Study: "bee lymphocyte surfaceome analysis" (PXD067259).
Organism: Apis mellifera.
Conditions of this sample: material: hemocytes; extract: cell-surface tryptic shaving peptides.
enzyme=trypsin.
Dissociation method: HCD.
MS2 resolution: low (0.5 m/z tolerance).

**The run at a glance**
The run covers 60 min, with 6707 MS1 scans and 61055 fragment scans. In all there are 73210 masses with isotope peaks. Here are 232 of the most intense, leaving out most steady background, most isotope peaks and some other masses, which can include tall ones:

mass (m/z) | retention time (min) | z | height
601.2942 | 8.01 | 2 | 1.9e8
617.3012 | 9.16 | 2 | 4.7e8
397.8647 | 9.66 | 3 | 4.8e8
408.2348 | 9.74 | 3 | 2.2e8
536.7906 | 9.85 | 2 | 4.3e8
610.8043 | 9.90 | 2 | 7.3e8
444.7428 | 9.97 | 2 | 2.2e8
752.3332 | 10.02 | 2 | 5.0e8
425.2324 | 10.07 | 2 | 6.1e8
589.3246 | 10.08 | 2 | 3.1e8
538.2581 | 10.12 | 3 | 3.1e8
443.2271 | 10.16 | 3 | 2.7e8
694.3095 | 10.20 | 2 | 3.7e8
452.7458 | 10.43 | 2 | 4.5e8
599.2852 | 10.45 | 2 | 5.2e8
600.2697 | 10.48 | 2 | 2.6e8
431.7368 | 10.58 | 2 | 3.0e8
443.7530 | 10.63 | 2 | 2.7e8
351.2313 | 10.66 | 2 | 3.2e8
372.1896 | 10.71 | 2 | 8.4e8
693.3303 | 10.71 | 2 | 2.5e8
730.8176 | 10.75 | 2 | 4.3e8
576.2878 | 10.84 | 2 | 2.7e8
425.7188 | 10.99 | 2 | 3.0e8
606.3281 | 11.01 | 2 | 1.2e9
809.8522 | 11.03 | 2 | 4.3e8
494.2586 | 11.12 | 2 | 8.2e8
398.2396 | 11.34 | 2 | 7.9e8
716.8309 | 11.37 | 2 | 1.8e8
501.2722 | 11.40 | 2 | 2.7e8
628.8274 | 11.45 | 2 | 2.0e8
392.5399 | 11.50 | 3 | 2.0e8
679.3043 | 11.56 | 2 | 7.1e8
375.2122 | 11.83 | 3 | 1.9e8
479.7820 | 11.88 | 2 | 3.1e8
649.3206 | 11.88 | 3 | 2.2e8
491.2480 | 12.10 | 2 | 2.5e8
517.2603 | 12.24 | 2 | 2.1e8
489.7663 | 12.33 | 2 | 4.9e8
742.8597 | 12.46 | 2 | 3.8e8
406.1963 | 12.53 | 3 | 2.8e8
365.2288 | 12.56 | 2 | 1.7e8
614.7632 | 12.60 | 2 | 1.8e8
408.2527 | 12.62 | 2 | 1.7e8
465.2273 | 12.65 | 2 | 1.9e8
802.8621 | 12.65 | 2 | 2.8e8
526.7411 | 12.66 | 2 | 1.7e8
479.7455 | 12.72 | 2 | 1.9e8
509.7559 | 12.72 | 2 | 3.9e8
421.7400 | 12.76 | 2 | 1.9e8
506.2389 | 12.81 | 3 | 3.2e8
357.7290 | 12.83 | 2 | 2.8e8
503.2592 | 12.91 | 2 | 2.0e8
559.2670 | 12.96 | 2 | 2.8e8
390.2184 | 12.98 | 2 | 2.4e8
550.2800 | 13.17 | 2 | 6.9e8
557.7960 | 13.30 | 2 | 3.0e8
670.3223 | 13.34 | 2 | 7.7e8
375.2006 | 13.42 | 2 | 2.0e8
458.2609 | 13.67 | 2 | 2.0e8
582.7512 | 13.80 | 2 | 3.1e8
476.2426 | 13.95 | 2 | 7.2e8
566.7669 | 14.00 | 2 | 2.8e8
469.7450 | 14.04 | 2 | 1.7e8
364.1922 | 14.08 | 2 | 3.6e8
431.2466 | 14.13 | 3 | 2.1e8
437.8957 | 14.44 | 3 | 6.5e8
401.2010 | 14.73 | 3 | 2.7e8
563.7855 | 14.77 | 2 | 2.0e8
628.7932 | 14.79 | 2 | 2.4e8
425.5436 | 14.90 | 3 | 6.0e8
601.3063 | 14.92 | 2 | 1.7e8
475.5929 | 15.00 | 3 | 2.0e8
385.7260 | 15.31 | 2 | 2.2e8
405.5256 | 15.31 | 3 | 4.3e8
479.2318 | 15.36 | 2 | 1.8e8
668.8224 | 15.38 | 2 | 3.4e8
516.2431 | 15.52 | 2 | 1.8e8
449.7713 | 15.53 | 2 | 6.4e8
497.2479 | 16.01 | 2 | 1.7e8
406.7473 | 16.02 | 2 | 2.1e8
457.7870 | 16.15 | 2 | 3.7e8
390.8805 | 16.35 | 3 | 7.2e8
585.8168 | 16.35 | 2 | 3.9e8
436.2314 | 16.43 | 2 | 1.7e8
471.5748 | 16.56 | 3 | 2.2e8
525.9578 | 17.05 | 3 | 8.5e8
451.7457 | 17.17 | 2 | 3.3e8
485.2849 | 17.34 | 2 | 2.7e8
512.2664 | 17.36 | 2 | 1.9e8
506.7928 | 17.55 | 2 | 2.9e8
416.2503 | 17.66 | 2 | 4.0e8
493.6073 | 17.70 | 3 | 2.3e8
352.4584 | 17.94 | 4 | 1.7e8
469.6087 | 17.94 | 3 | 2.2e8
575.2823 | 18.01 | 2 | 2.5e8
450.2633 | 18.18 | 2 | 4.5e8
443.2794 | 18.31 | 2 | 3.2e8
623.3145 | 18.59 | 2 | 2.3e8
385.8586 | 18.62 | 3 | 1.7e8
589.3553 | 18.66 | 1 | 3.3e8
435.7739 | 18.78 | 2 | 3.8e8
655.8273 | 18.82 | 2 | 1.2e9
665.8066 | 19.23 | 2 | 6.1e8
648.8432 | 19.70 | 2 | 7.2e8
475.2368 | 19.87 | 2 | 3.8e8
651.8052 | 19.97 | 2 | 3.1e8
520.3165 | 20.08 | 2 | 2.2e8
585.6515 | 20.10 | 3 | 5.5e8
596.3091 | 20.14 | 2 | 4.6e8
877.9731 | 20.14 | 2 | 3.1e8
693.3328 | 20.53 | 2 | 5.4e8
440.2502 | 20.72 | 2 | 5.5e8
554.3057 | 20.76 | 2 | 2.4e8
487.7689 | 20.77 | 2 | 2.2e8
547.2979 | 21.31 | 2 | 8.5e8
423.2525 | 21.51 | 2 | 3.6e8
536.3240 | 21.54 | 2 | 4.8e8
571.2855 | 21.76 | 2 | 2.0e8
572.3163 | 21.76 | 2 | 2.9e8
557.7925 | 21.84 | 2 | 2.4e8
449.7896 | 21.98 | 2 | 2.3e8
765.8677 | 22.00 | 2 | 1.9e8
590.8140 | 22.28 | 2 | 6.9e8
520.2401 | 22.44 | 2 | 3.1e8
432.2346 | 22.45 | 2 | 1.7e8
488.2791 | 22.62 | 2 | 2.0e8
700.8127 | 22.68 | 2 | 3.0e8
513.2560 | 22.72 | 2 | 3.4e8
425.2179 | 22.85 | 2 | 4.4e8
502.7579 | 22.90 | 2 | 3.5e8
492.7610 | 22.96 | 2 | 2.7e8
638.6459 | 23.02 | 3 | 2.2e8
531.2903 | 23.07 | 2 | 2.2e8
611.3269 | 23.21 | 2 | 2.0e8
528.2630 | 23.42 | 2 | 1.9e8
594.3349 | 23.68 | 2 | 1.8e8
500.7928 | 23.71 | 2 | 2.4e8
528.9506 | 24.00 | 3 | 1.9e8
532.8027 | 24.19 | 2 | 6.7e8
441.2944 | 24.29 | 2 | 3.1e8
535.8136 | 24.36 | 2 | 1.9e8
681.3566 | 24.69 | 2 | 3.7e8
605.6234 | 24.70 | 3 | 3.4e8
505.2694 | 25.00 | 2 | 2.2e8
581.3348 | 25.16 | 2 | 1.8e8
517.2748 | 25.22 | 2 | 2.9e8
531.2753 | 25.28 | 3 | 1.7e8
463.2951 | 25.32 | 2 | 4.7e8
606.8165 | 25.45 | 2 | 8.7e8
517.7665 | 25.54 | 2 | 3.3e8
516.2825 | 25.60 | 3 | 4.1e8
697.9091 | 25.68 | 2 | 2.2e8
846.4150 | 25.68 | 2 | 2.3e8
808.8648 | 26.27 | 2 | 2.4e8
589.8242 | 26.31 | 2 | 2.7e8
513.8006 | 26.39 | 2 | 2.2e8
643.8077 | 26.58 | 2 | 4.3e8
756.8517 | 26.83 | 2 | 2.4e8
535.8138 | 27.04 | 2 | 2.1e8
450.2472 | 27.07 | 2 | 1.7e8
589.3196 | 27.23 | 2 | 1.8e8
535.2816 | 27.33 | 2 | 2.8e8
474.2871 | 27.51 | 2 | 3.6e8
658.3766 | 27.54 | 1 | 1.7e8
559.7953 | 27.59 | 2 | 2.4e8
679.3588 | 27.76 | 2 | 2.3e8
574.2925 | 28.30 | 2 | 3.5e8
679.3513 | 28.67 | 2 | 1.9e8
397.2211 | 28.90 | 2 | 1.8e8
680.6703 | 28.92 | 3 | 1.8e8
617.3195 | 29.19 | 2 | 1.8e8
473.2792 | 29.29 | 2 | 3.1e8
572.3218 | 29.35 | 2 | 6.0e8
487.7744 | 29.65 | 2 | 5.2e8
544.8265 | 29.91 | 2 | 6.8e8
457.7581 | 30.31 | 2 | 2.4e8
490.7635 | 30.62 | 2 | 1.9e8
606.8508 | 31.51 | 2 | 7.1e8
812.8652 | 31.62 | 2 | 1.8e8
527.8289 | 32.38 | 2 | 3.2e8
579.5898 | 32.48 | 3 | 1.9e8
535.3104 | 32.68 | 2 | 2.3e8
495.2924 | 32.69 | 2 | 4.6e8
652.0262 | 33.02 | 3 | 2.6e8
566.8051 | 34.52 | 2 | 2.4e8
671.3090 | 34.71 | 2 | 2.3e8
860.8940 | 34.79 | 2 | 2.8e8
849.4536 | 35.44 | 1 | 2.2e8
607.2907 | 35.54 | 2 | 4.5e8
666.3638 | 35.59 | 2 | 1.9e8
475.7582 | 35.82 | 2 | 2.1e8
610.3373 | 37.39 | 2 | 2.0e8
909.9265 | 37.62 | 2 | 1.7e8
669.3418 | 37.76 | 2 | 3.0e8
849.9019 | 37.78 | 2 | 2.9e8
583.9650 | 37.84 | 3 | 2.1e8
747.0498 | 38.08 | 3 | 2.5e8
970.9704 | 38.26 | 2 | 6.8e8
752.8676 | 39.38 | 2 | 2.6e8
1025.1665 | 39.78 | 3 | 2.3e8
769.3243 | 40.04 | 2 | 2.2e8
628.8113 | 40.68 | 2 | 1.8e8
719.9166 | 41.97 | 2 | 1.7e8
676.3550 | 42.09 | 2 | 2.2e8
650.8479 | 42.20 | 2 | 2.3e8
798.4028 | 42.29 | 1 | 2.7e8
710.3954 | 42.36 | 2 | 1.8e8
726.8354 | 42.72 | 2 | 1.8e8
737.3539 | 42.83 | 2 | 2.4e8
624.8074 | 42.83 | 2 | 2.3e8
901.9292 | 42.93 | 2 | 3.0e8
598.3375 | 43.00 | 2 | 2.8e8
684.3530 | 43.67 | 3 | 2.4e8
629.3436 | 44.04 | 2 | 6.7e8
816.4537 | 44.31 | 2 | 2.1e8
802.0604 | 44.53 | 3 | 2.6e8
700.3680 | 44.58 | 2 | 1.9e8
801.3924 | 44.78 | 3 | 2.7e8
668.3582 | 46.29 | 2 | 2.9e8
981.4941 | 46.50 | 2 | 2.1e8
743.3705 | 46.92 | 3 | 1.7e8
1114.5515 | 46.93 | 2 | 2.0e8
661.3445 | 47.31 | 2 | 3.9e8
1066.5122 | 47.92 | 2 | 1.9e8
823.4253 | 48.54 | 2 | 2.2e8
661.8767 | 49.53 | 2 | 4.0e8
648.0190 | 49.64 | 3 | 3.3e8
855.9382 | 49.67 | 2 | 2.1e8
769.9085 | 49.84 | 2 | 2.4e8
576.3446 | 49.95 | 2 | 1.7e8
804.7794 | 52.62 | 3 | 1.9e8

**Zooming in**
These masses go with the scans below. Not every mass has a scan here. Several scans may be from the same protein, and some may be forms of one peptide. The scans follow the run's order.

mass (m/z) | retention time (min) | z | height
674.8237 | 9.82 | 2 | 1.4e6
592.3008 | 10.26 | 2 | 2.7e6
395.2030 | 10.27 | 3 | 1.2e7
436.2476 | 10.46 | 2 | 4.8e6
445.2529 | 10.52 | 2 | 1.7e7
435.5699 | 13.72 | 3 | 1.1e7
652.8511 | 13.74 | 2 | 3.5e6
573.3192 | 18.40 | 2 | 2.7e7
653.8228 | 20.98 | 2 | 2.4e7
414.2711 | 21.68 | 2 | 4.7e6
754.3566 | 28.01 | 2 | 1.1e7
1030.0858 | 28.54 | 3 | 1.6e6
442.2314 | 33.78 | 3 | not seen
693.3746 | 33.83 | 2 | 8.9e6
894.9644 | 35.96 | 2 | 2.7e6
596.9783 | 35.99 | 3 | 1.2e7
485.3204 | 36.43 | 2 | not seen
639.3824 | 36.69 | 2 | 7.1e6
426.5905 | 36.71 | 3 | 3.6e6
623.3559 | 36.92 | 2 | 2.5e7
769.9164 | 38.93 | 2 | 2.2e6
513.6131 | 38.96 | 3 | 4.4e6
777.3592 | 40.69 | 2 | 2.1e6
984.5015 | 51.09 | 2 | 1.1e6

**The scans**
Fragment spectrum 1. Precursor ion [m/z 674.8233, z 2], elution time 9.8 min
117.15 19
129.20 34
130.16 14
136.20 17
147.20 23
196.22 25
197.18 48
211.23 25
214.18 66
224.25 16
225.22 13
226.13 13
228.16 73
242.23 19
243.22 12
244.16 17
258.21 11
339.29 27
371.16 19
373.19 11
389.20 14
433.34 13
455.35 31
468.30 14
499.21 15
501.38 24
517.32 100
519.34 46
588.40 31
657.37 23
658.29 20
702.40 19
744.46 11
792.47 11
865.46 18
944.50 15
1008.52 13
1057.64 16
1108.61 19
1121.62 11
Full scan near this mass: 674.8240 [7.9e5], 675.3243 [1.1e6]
Best hit: VQISESGEPM(+15.99)QK
Confidence: fairly high, 90%
Not ruled out: n/a
Peak assignments: 129.20: y1-H2O, 147.20: y1, 211.23: b2-NH3, 228.16: b2, 258.21: y2-NH3, 501.38: y4-H2O, 519.34: y4, 792.47: y7, 1008.52: y9, 1057.64: b10-NH3, 1121.62: y10

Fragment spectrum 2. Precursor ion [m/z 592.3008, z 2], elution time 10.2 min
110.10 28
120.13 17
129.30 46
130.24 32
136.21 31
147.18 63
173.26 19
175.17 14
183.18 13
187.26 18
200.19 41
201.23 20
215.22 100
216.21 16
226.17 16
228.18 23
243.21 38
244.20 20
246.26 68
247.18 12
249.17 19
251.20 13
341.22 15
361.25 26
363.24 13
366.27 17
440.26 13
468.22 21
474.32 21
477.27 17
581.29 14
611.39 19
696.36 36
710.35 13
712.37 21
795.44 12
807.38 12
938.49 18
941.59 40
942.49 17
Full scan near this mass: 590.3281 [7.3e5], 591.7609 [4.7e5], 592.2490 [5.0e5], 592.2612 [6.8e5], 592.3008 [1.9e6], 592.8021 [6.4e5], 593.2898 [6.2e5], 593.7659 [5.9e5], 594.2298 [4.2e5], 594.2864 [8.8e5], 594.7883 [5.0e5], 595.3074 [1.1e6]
Best hit: LESDQHLDVK
Confidence: high, 99%
Not ruled out: n/a
Peak assignments: 110.10: immonium H, 147.18: y1, 215.22: a2, 226.17: b2-NH3, 228.18: y2-H2O, 243.21: b2, 246.26: y2, 361.25: y3, 474.32: y4, 611.39: y5, 710.35: b6, 795.44: a7, 938.49: b8, 941.59: y8, 942.49: y8 iso1

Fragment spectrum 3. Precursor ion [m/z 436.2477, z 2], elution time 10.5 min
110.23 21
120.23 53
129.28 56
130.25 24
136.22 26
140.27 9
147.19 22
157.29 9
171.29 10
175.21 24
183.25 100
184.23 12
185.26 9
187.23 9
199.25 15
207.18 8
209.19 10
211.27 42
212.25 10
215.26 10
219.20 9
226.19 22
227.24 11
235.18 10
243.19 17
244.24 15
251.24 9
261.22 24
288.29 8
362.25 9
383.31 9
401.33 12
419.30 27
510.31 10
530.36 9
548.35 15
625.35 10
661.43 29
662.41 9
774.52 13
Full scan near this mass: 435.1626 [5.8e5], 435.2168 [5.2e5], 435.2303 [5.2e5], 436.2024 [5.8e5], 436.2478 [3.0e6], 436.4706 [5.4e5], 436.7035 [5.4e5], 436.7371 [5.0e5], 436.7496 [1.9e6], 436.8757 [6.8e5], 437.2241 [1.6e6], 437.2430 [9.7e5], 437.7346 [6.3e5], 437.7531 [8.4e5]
Best hit: PLLEGTNK
Confidence: high, 99%
Not ruled out: n/a
Peak assignments: 129.28: y1-H2O, 147.19: y1, 183.25: a2, 211.27: b2, 243.19: y2-H2O, 261.22: y2, 362.25: y3, 419.30: y4, 510.31: b5, 530.36: y5-H2O, 548.35: y5, 661.43: y6, 662.41: y6 iso1, 774.52: y7

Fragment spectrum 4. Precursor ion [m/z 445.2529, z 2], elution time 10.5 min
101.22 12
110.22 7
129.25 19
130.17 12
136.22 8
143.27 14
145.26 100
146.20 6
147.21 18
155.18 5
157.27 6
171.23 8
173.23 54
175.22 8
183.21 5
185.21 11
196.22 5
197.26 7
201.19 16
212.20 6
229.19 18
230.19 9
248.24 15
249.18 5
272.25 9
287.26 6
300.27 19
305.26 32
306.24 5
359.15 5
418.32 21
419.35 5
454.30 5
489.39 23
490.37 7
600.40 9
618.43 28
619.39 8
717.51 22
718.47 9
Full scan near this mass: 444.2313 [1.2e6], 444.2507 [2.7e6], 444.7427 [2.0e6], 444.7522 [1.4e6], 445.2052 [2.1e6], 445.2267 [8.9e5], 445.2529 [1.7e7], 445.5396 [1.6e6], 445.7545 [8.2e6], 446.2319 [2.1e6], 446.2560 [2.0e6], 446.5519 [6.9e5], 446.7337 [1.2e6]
Best hit: TAVEALGTK
Confidence: high, 99%
Not ruled out: n/a
Peak assignments: 129.25: y1-H2O, 145.26: a2, 147.21: y1, 155.18: b2-H2O, 173.23: b2, 248.24: y2, 272.25: b3, 287.26: y3-H2O, 305.26: y3, 418.32: y4, 419.35: y4 iso1, 454.30: b5-H2O, 489.39: y5, 490.37: y5 iso1, 600.40: y6-H2O, 618.43: y6, 619.39: y6 iso1, 717.51: y7, 718.47: y7 iso1

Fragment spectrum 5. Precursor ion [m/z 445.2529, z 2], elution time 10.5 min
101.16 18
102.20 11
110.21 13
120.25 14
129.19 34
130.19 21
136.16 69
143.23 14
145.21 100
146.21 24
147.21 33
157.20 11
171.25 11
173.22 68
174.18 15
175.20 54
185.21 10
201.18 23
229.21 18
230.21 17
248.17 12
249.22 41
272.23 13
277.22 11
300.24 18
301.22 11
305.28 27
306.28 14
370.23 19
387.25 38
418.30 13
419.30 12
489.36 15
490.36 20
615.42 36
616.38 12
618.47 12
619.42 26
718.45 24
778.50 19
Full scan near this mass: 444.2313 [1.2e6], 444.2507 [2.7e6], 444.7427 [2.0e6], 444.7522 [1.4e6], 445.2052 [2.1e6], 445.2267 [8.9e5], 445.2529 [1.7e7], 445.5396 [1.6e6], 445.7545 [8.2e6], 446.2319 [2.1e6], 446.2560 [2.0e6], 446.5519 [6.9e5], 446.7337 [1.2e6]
The same precursor as scan 4 and at about the same time. Shared peaks include scan 4's b2, b3, y1, y2, y3, y4, y5 and y6.
Best hit: TAVEALGTK
Confidence: high, 99%
Not ruled out: n/a
Peak assignments: 129.19: y1-H2O, 145.21: a2, 147.21: y1, 173.22: b2, 248.17: y2, 272.23: b3, 305.28: y3, 418.30: y4, 489.36: y5, 618.47: y6

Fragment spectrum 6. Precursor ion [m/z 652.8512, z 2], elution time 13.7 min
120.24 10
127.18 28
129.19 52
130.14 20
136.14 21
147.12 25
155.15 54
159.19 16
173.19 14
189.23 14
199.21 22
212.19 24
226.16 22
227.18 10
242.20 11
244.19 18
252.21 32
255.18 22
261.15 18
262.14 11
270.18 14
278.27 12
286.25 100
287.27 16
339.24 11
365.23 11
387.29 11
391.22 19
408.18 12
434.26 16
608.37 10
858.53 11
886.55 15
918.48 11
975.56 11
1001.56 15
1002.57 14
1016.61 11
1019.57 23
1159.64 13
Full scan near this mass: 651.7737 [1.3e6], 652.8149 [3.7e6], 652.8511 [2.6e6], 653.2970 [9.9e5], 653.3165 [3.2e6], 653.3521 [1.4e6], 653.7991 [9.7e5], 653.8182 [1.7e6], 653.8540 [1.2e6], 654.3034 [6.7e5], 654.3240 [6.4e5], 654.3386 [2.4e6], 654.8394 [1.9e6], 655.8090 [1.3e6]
Best hit: GGYRPLLEGTNK
Confidence: fairly high, 90%
Not ruled out: n/a
Peak assignments: 129.19: y1-H2O, 136.14: immonium Y, 147.12: y1, 244.19: y2-NH3, 261.15: y2, 278.27: b3, 434.26: b4, 858.53: a8, 886.55: b8, 1016.61: a10

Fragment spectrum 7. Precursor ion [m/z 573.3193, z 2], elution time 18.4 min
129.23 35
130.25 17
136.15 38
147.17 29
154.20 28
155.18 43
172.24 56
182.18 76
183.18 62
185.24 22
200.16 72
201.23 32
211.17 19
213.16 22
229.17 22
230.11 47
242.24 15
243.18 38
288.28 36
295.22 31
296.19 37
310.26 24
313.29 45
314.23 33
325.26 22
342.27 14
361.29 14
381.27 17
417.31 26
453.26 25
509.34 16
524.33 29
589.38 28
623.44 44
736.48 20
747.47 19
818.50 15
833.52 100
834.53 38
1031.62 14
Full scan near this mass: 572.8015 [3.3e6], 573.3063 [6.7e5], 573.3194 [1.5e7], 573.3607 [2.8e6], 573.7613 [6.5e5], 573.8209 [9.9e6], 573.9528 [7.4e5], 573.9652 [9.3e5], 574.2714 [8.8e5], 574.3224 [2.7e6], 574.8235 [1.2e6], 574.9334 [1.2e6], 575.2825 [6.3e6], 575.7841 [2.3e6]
Best hit: QALPINQAYK
Confidence: high, 99%
Not ruled out: n/a
Peak assignments: 129.23: y1-H2O, 136.15: immonium Y, 147.17: y1, 172.24: a2, 182.18: b2-H2O, 200.16: b2, 295.22: b3-H2O, 296.19: b3-NH3, 310.26: y2, 313.29: b3, 381.27: y3, 417.31: y7^2, 509.34: y4, 623.44: y5, 736.48: y6, 747.47: b7-H2O, 818.50: b8-H2O, 833.52: y7, 834.53: y7 iso1

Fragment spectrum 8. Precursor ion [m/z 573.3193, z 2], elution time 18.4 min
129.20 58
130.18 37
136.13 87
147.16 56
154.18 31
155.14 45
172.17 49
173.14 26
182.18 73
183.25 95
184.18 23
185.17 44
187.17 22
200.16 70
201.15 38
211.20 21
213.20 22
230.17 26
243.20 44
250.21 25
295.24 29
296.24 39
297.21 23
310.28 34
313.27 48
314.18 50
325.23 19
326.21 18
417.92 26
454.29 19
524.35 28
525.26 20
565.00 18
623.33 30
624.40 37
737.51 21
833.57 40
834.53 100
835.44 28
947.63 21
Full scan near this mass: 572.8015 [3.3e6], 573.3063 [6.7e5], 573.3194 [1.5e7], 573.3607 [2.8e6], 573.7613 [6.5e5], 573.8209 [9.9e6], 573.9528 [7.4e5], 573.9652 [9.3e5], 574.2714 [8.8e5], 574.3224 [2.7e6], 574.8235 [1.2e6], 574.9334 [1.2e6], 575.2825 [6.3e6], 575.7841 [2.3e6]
Same precursor as scan 7 and at about the same time. Recurring here: scan 7's b2, b3, y1, y2, y5 and y7.
Best hit: QALPINQAYK
Confidence: high, 99%
Not ruled out: n/a
Peak assignments: 129.20: y1-H2O, 136.13: immonium Y, 147.16: y1, 172.17: a2, 182.18: b2-H2O, 200.16: b2, 295.24: b3-H2O, 296.24: b3-NH3, 310.28: y2, 313.27: b3, 623.33: y5, 737.51: a7, 833.57: y7

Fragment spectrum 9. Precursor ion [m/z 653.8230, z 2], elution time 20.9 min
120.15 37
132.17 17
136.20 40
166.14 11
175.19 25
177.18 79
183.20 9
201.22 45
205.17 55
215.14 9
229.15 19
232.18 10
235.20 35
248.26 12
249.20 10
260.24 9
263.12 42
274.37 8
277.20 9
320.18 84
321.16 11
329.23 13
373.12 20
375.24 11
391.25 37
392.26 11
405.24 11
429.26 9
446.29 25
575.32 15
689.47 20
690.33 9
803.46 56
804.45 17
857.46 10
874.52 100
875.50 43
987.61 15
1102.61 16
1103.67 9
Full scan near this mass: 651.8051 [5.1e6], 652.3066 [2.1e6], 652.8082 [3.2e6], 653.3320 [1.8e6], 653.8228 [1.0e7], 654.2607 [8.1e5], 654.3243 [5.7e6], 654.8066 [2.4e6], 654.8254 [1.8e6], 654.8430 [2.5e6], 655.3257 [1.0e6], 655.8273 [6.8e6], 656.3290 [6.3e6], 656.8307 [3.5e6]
Best hit: GFDIANNEATVR
Confidence: high, 99%
Not ruled out: n/a
Peak assignments: 120.15: immonium F, 175.19: y1, 177.18: a2, 205.17: b2, 274.37: y2, 320.18: b3, 375.24: y3, 405.24: a4, 429.26: y4-NH3, 446.29: y4, 575.32: y5, 689.47: y6, 690.33: y6 iso1, 803.46: y7, 804.45: y7 iso1, 857.46: y8-NH3, 874.52: y8, 875.50: y8 iso1, 987.61: y9, 1102.61: y10, 1103.67: y10 iso1

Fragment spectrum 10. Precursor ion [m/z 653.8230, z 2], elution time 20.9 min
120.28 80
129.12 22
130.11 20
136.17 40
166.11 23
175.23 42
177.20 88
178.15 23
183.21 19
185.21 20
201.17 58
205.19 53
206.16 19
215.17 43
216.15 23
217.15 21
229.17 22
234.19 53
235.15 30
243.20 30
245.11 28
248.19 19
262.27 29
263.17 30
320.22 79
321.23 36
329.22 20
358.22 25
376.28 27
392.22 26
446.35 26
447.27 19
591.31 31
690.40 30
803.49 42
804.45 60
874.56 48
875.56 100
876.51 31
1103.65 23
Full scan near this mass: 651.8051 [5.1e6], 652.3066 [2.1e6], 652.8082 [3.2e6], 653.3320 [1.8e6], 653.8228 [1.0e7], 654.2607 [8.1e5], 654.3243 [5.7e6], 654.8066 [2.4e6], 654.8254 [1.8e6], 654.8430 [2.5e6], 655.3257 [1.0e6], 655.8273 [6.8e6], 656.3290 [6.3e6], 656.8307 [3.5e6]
Same precursor as scan 9 and at about the same time. The peaks in common include that scan's b2, b3, y1, y4, y7 and y8.
Best hit: GFDIANNEATVR
Confidence: high, 99%
Not ruled out: n/a
Peak assignments: 120.28: immonium F, 175.23: y1, 177.20: a2, 205.19: b2, 320.22: b3, 358.22: y3-NH3, 446.35: y4, 803.49: y7, 874.56: y8

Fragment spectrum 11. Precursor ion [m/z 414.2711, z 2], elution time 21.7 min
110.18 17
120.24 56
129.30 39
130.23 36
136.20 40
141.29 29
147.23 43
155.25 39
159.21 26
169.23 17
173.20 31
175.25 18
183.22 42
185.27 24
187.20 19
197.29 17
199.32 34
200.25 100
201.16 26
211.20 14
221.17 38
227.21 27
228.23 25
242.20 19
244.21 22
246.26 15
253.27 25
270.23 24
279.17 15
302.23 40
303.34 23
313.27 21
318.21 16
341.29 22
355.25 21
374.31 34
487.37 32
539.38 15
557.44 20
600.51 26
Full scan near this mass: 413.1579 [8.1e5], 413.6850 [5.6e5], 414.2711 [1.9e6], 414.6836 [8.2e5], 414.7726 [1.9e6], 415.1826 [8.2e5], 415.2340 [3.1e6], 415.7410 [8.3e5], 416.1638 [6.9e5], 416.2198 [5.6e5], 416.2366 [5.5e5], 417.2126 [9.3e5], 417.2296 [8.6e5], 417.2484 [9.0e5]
Best hit: NIILAGVK
Confidence: high, 99%
Not ruled out: n/a
Peak assignments: 147.23: y1, 200.25: a2, 211.20: b2-NH3, 244.21: y5^2, 246.26: y2, 313.27: a3, 341.29: b3, 374.31: y4, 487.37: y5, 600.51: y6

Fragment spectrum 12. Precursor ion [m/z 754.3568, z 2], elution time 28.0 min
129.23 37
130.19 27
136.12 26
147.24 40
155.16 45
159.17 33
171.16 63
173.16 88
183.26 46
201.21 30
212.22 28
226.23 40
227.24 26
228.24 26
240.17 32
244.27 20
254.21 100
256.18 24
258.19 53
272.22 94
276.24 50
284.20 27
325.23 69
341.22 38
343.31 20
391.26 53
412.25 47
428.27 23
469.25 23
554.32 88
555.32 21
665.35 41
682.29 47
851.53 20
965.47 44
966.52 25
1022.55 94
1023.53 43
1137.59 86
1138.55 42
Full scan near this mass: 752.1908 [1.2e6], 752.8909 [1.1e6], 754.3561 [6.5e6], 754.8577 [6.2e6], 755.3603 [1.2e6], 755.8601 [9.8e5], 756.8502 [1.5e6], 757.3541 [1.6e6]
Best hit: LGTVDGPWQYDEK
Confidence: high, 99%
Not ruled out: n/a
Peak assignments: 129.23: y1-H2O, 136.12: immonium Y, 147.24: y1, 159.17: immonium W, 171.16: b2, 244.27: a3, 254.21: b3-H2O, 272.22: b3, 276.24: y2, 343.31: a4, 391.26: y3, 469.25: b5-NH3, 554.32: y4, 555.32: y4 iso1, 682.29: y5, 965.47: y7, 966.52: y7 iso1, 1022.55: y8, 1023.53: y8 iso1, 1137.59: y9, 1138.55: y9 iso1

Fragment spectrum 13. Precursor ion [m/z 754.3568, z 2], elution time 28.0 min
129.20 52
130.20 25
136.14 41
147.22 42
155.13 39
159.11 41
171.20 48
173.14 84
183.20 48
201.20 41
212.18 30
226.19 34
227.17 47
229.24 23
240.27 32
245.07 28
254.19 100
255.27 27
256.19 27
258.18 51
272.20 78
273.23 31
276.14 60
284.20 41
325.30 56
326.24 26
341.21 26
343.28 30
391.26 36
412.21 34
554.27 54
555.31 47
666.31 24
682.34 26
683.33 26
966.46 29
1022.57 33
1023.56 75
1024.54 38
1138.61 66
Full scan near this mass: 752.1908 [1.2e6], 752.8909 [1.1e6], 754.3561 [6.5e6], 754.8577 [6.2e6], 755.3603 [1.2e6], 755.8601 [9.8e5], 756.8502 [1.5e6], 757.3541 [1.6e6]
The same precursor as scan 12 and at about the same time. Shared peaks include that scan's b2, b3, y1, y2, y3, y4, y5 and y8.
Best hit: LGTVDGPWQYDEK
Confidence: high, 99%
Not ruled out: n/a
Peak assignments: 129.20: y1-H2O, 136.14: immonium Y, 147.22: y1, 159.11: immonium W, 171.20: b2, 254.19: b3-H2O, 272.20: b3, 276.14: y2, 343.28: a4, 391.26: y3, 554.27: y4, 682.34: y5, 1022.57: y8

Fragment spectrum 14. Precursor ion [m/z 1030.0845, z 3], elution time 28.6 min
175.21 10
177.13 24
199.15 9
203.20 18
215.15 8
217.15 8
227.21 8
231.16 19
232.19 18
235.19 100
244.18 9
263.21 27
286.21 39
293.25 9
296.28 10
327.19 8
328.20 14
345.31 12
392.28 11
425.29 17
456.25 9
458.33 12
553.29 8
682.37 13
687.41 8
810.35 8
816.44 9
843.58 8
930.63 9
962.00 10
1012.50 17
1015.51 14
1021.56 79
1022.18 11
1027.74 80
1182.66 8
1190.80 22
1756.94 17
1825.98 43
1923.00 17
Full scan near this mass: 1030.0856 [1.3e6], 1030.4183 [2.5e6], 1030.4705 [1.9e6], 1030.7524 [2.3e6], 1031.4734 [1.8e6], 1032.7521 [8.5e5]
Best hit: VYEPPTEQEQQEDMEESNEEM(+15.99)ITESA
Confidence: very low, 35%
Not ruled out: VYEPPTEQEQQEDM(+15.99)EESNEEMITESA (very low, 25%)
Peak assignments, assuming the first: 177.13: y2, 235.19: a2, 263.21: b2, 392.28: b3, 687.41: b6, 816.44: b7, 1021.56: y9-H2O

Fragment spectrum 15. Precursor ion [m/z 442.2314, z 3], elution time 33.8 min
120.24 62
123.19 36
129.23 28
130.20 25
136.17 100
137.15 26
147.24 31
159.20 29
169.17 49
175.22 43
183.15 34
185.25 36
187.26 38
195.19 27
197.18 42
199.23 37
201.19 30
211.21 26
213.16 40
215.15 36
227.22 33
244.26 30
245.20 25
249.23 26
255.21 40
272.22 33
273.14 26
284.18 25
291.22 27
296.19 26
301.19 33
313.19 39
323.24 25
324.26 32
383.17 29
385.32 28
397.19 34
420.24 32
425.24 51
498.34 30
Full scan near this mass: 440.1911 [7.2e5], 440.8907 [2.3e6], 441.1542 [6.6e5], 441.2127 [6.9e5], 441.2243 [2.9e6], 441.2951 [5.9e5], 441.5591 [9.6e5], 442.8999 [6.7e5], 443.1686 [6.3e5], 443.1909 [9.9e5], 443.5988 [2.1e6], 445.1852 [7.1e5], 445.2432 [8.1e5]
Best hit: HWNYPEILPR
Confidence: high, 98%
Not ruled out: n/a
Peak assignments: 136.17: immonium Y, 159.20: immonium W, 175.22: y1, 272.22: y2, 296.19: a2, 324.26: b2, 385.32: y3, 498.34: y4

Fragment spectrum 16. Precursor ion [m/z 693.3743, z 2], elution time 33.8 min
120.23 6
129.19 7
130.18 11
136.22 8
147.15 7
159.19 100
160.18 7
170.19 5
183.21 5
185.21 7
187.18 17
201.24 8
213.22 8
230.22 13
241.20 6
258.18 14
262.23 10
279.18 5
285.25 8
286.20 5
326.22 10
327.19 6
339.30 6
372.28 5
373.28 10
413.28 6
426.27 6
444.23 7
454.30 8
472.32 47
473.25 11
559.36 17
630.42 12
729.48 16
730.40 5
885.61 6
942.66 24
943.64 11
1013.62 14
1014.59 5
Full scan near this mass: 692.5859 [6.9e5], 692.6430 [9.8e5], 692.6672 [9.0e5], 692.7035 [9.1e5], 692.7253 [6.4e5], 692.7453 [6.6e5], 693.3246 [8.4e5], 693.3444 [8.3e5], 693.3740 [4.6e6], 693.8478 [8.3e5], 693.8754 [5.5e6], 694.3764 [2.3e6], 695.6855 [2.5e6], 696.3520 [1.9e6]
Best hit: SVWAGGVVASPLDK
Confidence: high, 99%
Not ruled out: n/a
Peak assignments: 129.19: y1-H2O, 130.18: y1-NH3, 147.15: y1, 170.19: b2-NH3, 187.18: b2, 262.23: y2, 373.28: b3, 426.27: b4-H2O, 444.23: b4, 454.30: y4-H2O, 472.32: y4, 473.25: y4 iso1, 559.36: y5, 630.42: y6, 729.48: y7, 730.40: y7 iso1, 885.61: y9, 942.66: y10, 943.64: y10 iso1, 1013.62: y11, 1014.59: y11 iso1

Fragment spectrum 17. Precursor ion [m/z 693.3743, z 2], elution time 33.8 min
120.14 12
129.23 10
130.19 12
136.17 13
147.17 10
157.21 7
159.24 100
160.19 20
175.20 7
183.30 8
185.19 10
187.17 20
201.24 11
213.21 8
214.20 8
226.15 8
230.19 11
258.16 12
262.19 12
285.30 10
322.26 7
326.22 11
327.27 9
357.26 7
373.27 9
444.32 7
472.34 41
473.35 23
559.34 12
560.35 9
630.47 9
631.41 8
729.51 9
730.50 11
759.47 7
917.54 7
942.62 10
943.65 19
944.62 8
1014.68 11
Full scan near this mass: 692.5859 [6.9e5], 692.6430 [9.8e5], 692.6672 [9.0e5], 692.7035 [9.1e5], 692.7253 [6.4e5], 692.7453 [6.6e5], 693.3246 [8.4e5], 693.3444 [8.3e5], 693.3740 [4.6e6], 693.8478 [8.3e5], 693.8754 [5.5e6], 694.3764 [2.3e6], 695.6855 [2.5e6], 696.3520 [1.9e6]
The same precursor as scan 16 and at about the same time. Recurring here: that scan's b4, y1, y2, y4, y5, y6, y7 and y10.
Best hit: SVWAGGVVASPLDK
Confidence: high, 99%
Not ruled out: n/a
Peak assignments: 129.23: y1-H2O, 130.19: y1-NH3, 147.17: y1, 187.17: b2, 262.19: y2, 357.26: y3-H2O, 373.27: b3, 444.32: b4, 472.34: y4, 559.34: y5, 630.47: y6, 729.51: y7, 942.62: y10

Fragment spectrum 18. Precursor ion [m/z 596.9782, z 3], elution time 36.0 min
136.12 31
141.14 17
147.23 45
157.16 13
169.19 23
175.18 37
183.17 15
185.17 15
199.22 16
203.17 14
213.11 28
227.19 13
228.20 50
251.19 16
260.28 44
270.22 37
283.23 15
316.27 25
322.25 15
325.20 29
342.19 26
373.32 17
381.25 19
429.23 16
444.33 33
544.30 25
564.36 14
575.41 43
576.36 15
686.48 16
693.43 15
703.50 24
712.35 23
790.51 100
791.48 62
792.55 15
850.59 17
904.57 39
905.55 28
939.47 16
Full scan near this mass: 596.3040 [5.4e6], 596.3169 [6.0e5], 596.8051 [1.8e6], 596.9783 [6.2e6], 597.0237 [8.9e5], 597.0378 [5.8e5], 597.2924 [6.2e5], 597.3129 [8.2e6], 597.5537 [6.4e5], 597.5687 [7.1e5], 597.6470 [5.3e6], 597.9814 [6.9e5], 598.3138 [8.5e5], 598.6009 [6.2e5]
Best hit: VKPAPDESDFQMALLK
Confidence: high, 99%
Not ruled out: n/a
Peak assignments: 147.23: y1, 228.20: b2, 260.28: y2, 325.20: b3, 373.32: y3, 444.33: y4, 575.41: y5, 576.36: y5 iso1, 686.48: y6-NH3, 703.50: y6, 850.59: y7, 939.47: b9

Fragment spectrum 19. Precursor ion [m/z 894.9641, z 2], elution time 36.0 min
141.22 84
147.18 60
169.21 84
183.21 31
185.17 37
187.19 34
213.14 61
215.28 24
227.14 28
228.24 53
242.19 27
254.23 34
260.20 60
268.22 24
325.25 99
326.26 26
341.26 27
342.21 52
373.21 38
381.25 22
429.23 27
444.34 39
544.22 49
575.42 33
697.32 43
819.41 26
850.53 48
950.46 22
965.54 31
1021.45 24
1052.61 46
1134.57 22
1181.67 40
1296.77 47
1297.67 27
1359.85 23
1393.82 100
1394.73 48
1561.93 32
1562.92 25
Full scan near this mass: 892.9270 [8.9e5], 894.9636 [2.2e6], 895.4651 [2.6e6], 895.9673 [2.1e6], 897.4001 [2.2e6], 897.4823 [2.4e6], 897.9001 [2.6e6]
The same neutral mass as scan 18, in a different charge state and at about the same time. Recurring here: that scan's b2, b3, y1, y2, y3, y4, y5 and y7.
Best hit: VKPAPDESDFQMALLK
Confidence: high, 99%
Not ruled out: n/a
Peak assignments: 147.18: y1, 228.24: b2, 242.19: y2-H2O, 260.20: y2, 325.25: b3, 373.21: y3, 444.34: y4, 575.42: y5, 697.32: y12^2, 850.53: y7, 965.54: y8, 1052.61: y9, 1181.67: y10, 1296.77: y11, 1297.67: y11 iso1, 1393.82: y12, 1394.73: y12 iso1, 1561.93: y14, 1562.92: y14 iso1

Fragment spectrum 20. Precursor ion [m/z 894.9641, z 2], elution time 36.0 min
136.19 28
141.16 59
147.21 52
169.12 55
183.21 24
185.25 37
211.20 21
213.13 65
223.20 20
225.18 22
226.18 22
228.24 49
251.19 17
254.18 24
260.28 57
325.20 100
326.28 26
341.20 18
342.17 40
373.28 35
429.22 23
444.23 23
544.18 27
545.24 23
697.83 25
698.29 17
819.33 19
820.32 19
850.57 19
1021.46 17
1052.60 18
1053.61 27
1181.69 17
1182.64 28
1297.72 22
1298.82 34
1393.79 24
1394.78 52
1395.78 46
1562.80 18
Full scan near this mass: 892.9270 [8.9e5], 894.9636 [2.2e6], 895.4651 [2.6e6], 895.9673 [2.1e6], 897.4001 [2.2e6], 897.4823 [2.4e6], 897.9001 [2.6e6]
The same precursor as scan 19 and at about the same time. The peaks in common include that scan's y1, y2, y3, y4, y7, y9, y10 and y12.
Best hit: VKPAPDESDFQMALLK
Confidence: high, 99%
Not ruled out: n/a
Peak assignments: 147.21: y1, 211.20: b2-NH3, 228.24: b2, 260.28: y2, 325.20: b3, 373.28: y3, 444.23: y4, 697.83: y12^2, 850.57: y7, 1052.60: y9, 1181.69: y10, 1393.79: y12

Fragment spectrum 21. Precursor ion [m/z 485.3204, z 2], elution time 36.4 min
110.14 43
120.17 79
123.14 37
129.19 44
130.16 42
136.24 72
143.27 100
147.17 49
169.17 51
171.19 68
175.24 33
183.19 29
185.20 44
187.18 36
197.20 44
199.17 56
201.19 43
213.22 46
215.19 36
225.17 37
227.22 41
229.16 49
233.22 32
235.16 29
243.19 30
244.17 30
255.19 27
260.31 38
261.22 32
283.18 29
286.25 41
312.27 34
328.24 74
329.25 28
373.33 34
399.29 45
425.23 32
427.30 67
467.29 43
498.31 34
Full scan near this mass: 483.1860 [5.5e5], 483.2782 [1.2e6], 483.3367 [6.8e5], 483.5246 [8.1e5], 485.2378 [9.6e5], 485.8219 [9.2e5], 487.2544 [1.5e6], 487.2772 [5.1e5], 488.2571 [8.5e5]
Best hit: VADIVVILK
Confidence: high, 99%
Not ruled out: n/a
Peak assignments: 129.19: y1-H2O, 143.27: a2, 147.17: y1, 171.19: b2, 243.19: y2-NH3, 260.31: y2, 286.25: b3, 373.33: y3, 399.29: b4, 498.31: b5

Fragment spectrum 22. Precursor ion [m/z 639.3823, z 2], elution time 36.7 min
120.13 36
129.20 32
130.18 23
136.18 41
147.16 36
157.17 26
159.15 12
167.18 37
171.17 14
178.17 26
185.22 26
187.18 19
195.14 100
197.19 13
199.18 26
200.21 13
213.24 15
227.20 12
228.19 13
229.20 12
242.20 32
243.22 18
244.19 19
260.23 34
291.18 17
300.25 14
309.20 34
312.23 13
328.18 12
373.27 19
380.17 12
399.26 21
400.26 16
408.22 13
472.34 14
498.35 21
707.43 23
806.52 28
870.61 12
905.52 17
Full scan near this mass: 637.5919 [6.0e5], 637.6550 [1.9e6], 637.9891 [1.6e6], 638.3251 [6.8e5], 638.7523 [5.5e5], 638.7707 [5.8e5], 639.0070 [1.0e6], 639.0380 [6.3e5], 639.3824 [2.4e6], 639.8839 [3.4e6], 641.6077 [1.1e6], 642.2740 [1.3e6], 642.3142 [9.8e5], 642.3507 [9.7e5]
Compared with scan 21, the neutral mass is about 308.12 Da heavier. The peaks in common include that scan's y1, y2 and y3. Moved by the same mass: that scan's b4 to 707.43 (b7 here), b5 to 806.52 (b8 here).
Best hit: GHNVADIVVILK
Confidence: high, 99%
Not ruled out: n/a
Peak assignments: 129.20: y1-H2O, 147.16: y1, 167.18: a2, 195.14: b2, 242.20: y2-H2O, 260.23: y2, 291.18: b3-H2O, 309.20: b3, 373.27: y3, 380.17: a4, 408.22: b4, 472.34: y4, 707.43: b7, 806.52: b8, 870.61: y8, 905.52: b9

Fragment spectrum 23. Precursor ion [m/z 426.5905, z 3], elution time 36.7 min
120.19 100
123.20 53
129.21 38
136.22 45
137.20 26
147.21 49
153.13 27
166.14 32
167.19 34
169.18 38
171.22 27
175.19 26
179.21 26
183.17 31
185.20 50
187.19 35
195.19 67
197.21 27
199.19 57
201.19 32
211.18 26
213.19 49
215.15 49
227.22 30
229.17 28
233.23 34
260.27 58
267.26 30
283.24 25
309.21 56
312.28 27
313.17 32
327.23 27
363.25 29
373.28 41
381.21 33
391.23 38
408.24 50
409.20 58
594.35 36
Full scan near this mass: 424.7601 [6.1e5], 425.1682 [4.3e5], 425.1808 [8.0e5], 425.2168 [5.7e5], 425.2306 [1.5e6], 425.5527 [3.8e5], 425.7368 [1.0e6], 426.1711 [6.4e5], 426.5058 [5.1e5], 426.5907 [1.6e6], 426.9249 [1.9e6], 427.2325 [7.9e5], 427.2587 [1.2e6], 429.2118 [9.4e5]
The same neutral mass as scan 22, in a different charge state and at about the same time. Recurring here: that scan's b2, b3, b4, y1, y2 and y3.
Best hit: GHNVADIVVILK
Confidence: high, 99%
Not ruled out: n/a
Peak assignments: 129.21: y1-H2O, 147.21: y1, 167.19: a2, 195.19: b2, 260.27: y2, 309.21: b3, 373.28: y3, 408.24: b4, 594.35: b6

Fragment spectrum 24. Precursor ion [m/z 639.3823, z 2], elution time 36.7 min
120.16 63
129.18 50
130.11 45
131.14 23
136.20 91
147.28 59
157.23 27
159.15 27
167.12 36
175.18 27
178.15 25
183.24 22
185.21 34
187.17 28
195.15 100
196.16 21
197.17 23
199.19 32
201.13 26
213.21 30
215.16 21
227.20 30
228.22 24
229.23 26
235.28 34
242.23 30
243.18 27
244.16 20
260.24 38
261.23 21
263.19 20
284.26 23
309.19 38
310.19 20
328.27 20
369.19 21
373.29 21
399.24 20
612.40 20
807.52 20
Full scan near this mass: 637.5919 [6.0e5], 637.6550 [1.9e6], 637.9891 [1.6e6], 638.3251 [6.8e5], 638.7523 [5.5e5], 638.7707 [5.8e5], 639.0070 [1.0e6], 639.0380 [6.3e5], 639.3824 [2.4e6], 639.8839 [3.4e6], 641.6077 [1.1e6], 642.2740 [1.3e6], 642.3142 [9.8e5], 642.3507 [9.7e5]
The same precursor as scan 22 and at about the same time. Shared peaks include scan 22's b2, b3, y1, y2 and y3.
Best hit: GHNVADIVVILK
Confidence: fairly high, 90%
Not ruled out: n/a
Peak assignments: 129.18: y1-H2O, 147.28: y1, 167.12: a2, 195.15: b2, 242.23: y2-H2O, 260.24: y2, 309.19: b3, 373.29: y3

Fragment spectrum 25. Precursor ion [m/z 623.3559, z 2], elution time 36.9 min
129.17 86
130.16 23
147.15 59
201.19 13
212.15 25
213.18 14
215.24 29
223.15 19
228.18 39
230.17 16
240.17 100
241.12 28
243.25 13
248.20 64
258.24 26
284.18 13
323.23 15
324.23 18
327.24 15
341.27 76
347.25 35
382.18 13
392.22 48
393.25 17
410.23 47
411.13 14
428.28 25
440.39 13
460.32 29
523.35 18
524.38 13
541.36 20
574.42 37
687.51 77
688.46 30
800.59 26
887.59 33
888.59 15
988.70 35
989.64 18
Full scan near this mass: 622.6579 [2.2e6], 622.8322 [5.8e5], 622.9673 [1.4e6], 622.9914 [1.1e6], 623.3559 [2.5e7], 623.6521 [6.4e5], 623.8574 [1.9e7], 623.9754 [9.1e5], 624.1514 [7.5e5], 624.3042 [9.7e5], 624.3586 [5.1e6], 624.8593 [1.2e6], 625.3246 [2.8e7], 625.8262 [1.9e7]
Best hit: EQTSILNLVTK
Confidence: high, 99%
Not ruled out: n/a
Peak assignments: 129.17: y1-H2O, 147.15: y1, 230.17: a2, 240.17: b2-H2O, 248.20: y2, 258.24: b2, 341.27: b3-H2O, 347.25: y3, 428.28: b4-H2O, 460.32: y4, 541.36: b5-H2O, 574.42: y5, 687.51: y6, 688.46: y6 iso1, 800.59: y7, 887.59: y8, 888.59: y8 iso1, 988.70: y9, 989.64: y9 iso1

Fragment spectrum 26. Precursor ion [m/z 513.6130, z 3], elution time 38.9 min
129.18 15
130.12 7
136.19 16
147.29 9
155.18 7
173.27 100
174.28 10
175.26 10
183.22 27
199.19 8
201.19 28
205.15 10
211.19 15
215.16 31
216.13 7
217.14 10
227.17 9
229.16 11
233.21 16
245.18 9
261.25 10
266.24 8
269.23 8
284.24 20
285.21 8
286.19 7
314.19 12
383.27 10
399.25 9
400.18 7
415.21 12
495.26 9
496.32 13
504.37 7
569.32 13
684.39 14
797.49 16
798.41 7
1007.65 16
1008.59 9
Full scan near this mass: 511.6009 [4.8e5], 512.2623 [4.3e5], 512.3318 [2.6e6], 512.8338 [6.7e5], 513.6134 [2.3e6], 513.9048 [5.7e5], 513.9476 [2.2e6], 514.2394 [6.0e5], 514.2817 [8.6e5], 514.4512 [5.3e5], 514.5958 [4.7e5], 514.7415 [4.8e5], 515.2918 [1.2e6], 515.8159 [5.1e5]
Best hit: TVMTVPIIDGIDHK
Confidence: high, 99%
Not ruled out: n/a
Peak assignments: 129.18: y1-H2O, 147.29: y1, 173.27: a2, 183.22: b2-H2O, 201.19: b2, 217.14: b4^2, 266.24: y2-H2O, 284.24: y2, 314.19: b3-H2O, 399.25: y3, 415.21: b4-H2O, 495.26: y4-NH3 or y9-H2O^2, 569.32: y5, 684.39: y6, 797.49: y7, 798.41: y7 iso1, 1007.65: y9, 1008.59: y9 iso1

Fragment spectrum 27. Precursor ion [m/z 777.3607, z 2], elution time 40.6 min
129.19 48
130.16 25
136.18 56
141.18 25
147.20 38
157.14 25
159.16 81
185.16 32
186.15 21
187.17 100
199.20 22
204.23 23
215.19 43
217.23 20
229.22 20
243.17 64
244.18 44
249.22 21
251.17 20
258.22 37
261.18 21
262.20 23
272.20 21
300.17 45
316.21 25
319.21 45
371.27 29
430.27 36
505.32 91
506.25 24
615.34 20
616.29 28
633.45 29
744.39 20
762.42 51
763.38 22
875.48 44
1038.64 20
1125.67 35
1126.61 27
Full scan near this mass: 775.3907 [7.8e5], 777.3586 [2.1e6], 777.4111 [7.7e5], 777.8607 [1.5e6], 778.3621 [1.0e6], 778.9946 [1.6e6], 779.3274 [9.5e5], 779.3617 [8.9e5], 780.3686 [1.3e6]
Best hit: GELESYIEQWGDK
Confidence: high, 99%
Not ruled out: n/a
Peak assignments: 129.19: y1-H2O, 136.18: immonium Y, 147.20: y1, 187.17: b2, 262.20: y2, 272.20: a3, 300.17: b3, 319.21: y3, 505.32: y4, 506.25: y4 iso1, 615.34: y5-H2O, 616.29: y5-NH3, 633.45: y5, 744.39: y6-H2O, 762.42: y6, 763.38: y6 iso1, 875.48: y7, 1038.64: y8, 1125.67: y9, 1126.61: y9 iso1

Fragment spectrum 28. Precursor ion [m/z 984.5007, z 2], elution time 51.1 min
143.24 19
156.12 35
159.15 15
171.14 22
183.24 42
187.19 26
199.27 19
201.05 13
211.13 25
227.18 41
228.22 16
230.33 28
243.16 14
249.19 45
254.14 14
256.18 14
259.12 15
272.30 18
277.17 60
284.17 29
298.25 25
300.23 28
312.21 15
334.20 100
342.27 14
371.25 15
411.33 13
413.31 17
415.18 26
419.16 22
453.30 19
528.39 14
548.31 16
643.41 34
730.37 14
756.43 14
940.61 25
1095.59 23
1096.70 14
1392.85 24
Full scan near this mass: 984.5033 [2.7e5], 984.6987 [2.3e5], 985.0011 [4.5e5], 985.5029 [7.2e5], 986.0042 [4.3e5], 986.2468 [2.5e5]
Best hit: FEGLEPLSPWMLDLLAH
Confidence: fairly high, 90%
Not ruled out: n/a
Peak assignments: 156.12: y1, 159.15: immonium W, 227.18: y2, 249.19: a2, 259.12: b2-H2O, 277.17: b2, 334.20: b3, 453.30: y4, 548.31: a5 or y9^2, 1095.59: y9, 1096.70: y9 iso1, 1392.85: y12

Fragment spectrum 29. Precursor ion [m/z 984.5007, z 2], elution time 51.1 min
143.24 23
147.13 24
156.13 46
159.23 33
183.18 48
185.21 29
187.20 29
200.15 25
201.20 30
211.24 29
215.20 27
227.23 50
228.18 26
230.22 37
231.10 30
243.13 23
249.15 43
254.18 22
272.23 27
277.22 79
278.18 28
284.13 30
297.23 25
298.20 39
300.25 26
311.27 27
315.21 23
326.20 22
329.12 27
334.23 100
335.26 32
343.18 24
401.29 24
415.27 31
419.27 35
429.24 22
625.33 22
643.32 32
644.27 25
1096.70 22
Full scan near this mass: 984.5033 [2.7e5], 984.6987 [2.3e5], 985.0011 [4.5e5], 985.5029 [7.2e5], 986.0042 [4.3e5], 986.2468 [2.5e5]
Best hit: unassigned

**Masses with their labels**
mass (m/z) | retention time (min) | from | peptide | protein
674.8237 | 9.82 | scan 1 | VQISESGEPM(+15.99)QK | SUMO-activating enzyme subunit 1 (A0A7M7R510)
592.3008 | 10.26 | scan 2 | LESDQHLDVK | Interleukin enhancer-binding factor 2 homolog isoform X1 (A0A7M7GNT1)
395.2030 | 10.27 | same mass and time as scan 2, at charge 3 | LESDQHLDVK | Interleukin enhancer-binding factor 2 homolog isoform X1 (A0A7M7GNT1)
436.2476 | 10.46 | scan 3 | PLLEGTNK | Interleukin enhancer-binding factor 2 homolog isoform X1 (A0A7M7GNT1)
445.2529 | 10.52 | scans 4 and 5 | TAVEALGTK | Interleukin enhancer-binding factor 2 homolog isoform X1 (A0A7M7GNT1)
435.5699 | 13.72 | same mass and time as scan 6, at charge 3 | GGYRPLLEGTNK | Interleukin enhancer-binding factor 2 homolog isoform X1 (A0A7M7GNT1)
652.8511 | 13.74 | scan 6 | GGYRPLLEGTNK | Interleukin enhancer-binding factor 2 homolog isoform X1 (A0A7M7GNT1)
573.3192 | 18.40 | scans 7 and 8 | QALPINQAYK | Interleukin enhancer-binding factor 2 homolog isoform X1 (A0A7M7GNT1)
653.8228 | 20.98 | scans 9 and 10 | GFDIANNEATVR | Interleukin enhancer-binding factor 2 homolog isoform X1 (A0A7M7GNT1)
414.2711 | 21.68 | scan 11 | NIILAGVK | SUMO-activating enzyme subunit 1 (A0A7M7R510)
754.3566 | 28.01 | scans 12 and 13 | LGTVDGPWQYDEK | Polypeptide N-acetylgalactosaminyltransferase (A0A7M7R7N1)
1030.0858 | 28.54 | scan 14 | VYEPPTEQEQQEDMEESNEEM(+15.99)ITESA (only a guess) | Interleukin enhancer-binding factor 2 homolog isoform X1 (A0A7M7GNT1), if the peptide is right
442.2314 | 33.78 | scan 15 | HWNYPEILPR | Polypeptide N-acetylgalactosaminyltransferase (A0A7M7R7N1)
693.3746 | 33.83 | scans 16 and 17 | SVWAGGVVASPLDK | Interleukin enhancer-binding factor 2 homolog isoform X1 (A0A7M7GNT1)
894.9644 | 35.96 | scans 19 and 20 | VKPAPDESDFQMALLK | Interleukin enhancer-binding factor 2 homolog isoform X1 (A0A7M7GNT1)
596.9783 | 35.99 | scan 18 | VKPAPDESDFQMALLK | Interleukin enhancer-binding factor 2 homolog isoform X1 (A0A7M7GNT1)
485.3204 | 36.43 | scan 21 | VADIVVILK | Interleukin enhancer-binding factor 2 homolog isoform X1 (A0A7M7GNT1)
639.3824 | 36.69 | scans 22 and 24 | GHNVADIVVILK | Interleukin enhancer-binding factor 2 homolog isoform X1 (A0A7M7GNT1)
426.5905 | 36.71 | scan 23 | GHNVADIVVILK | Interleukin enhancer-binding factor 2 homolog isoform X1 (A0A7M7GNT1)
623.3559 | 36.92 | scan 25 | EQTSILNLVTK | Interleukin enhancer-binding factor 2 homolog isoform X1 (A0A7M7GNT1)
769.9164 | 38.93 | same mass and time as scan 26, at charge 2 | TVMTVPIIDGIDHK | Polypeptide N-acetylgalactosaminyltransferase (A0A7M7R7N1)
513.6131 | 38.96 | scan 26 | TVMTVPIIDGIDHK | Polypeptide N-acetylgalactosaminyltransferase (A0A7M7R7N1)
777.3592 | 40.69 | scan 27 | GELESYIEQWGDK | Polypeptide N-acetylgalactosaminyltransferase (A0A7M7R7N1)
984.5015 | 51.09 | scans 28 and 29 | FEGLEPLSPWMLDLLAH | Interleukin enhancer-binding factor 2 homolog isoform X1 (A0A7M7GNT1)

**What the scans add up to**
- Scans 1 and 11: 2 peptides of SUMO-activating enzyme subunit 1 (LOC410872, A0A7M7R510). These scans cover residues 54-61 and 184-195 of its 334 residues.
- Scans 2, 3, 4, 5, 6, 7, 8, 9, 10, 16, 17, 18, 19, 20, 21, 22, 23, 24, 25 and 28: 12 peptides of Interleukin enhancer-binding factor 2 homolog isoform X1 (552452, A0A7M7GNT1). These scans cover residues 51-66, 77-87, 124-135, 141-149, 171-182, 195-204, 242-258, 268-277, 332-343 and 349-362 of its 388 residues. Scan 14 may belong here too.
- Scans 12, 13, 15, 26 and 27: 4 peptides of Polypeptide N-acetylgalactosaminyltransferase (411799, A0A7M7R7N1). These scans cover residues 124-133, 181-193, 247-260 and 524-536 of its 581 residues.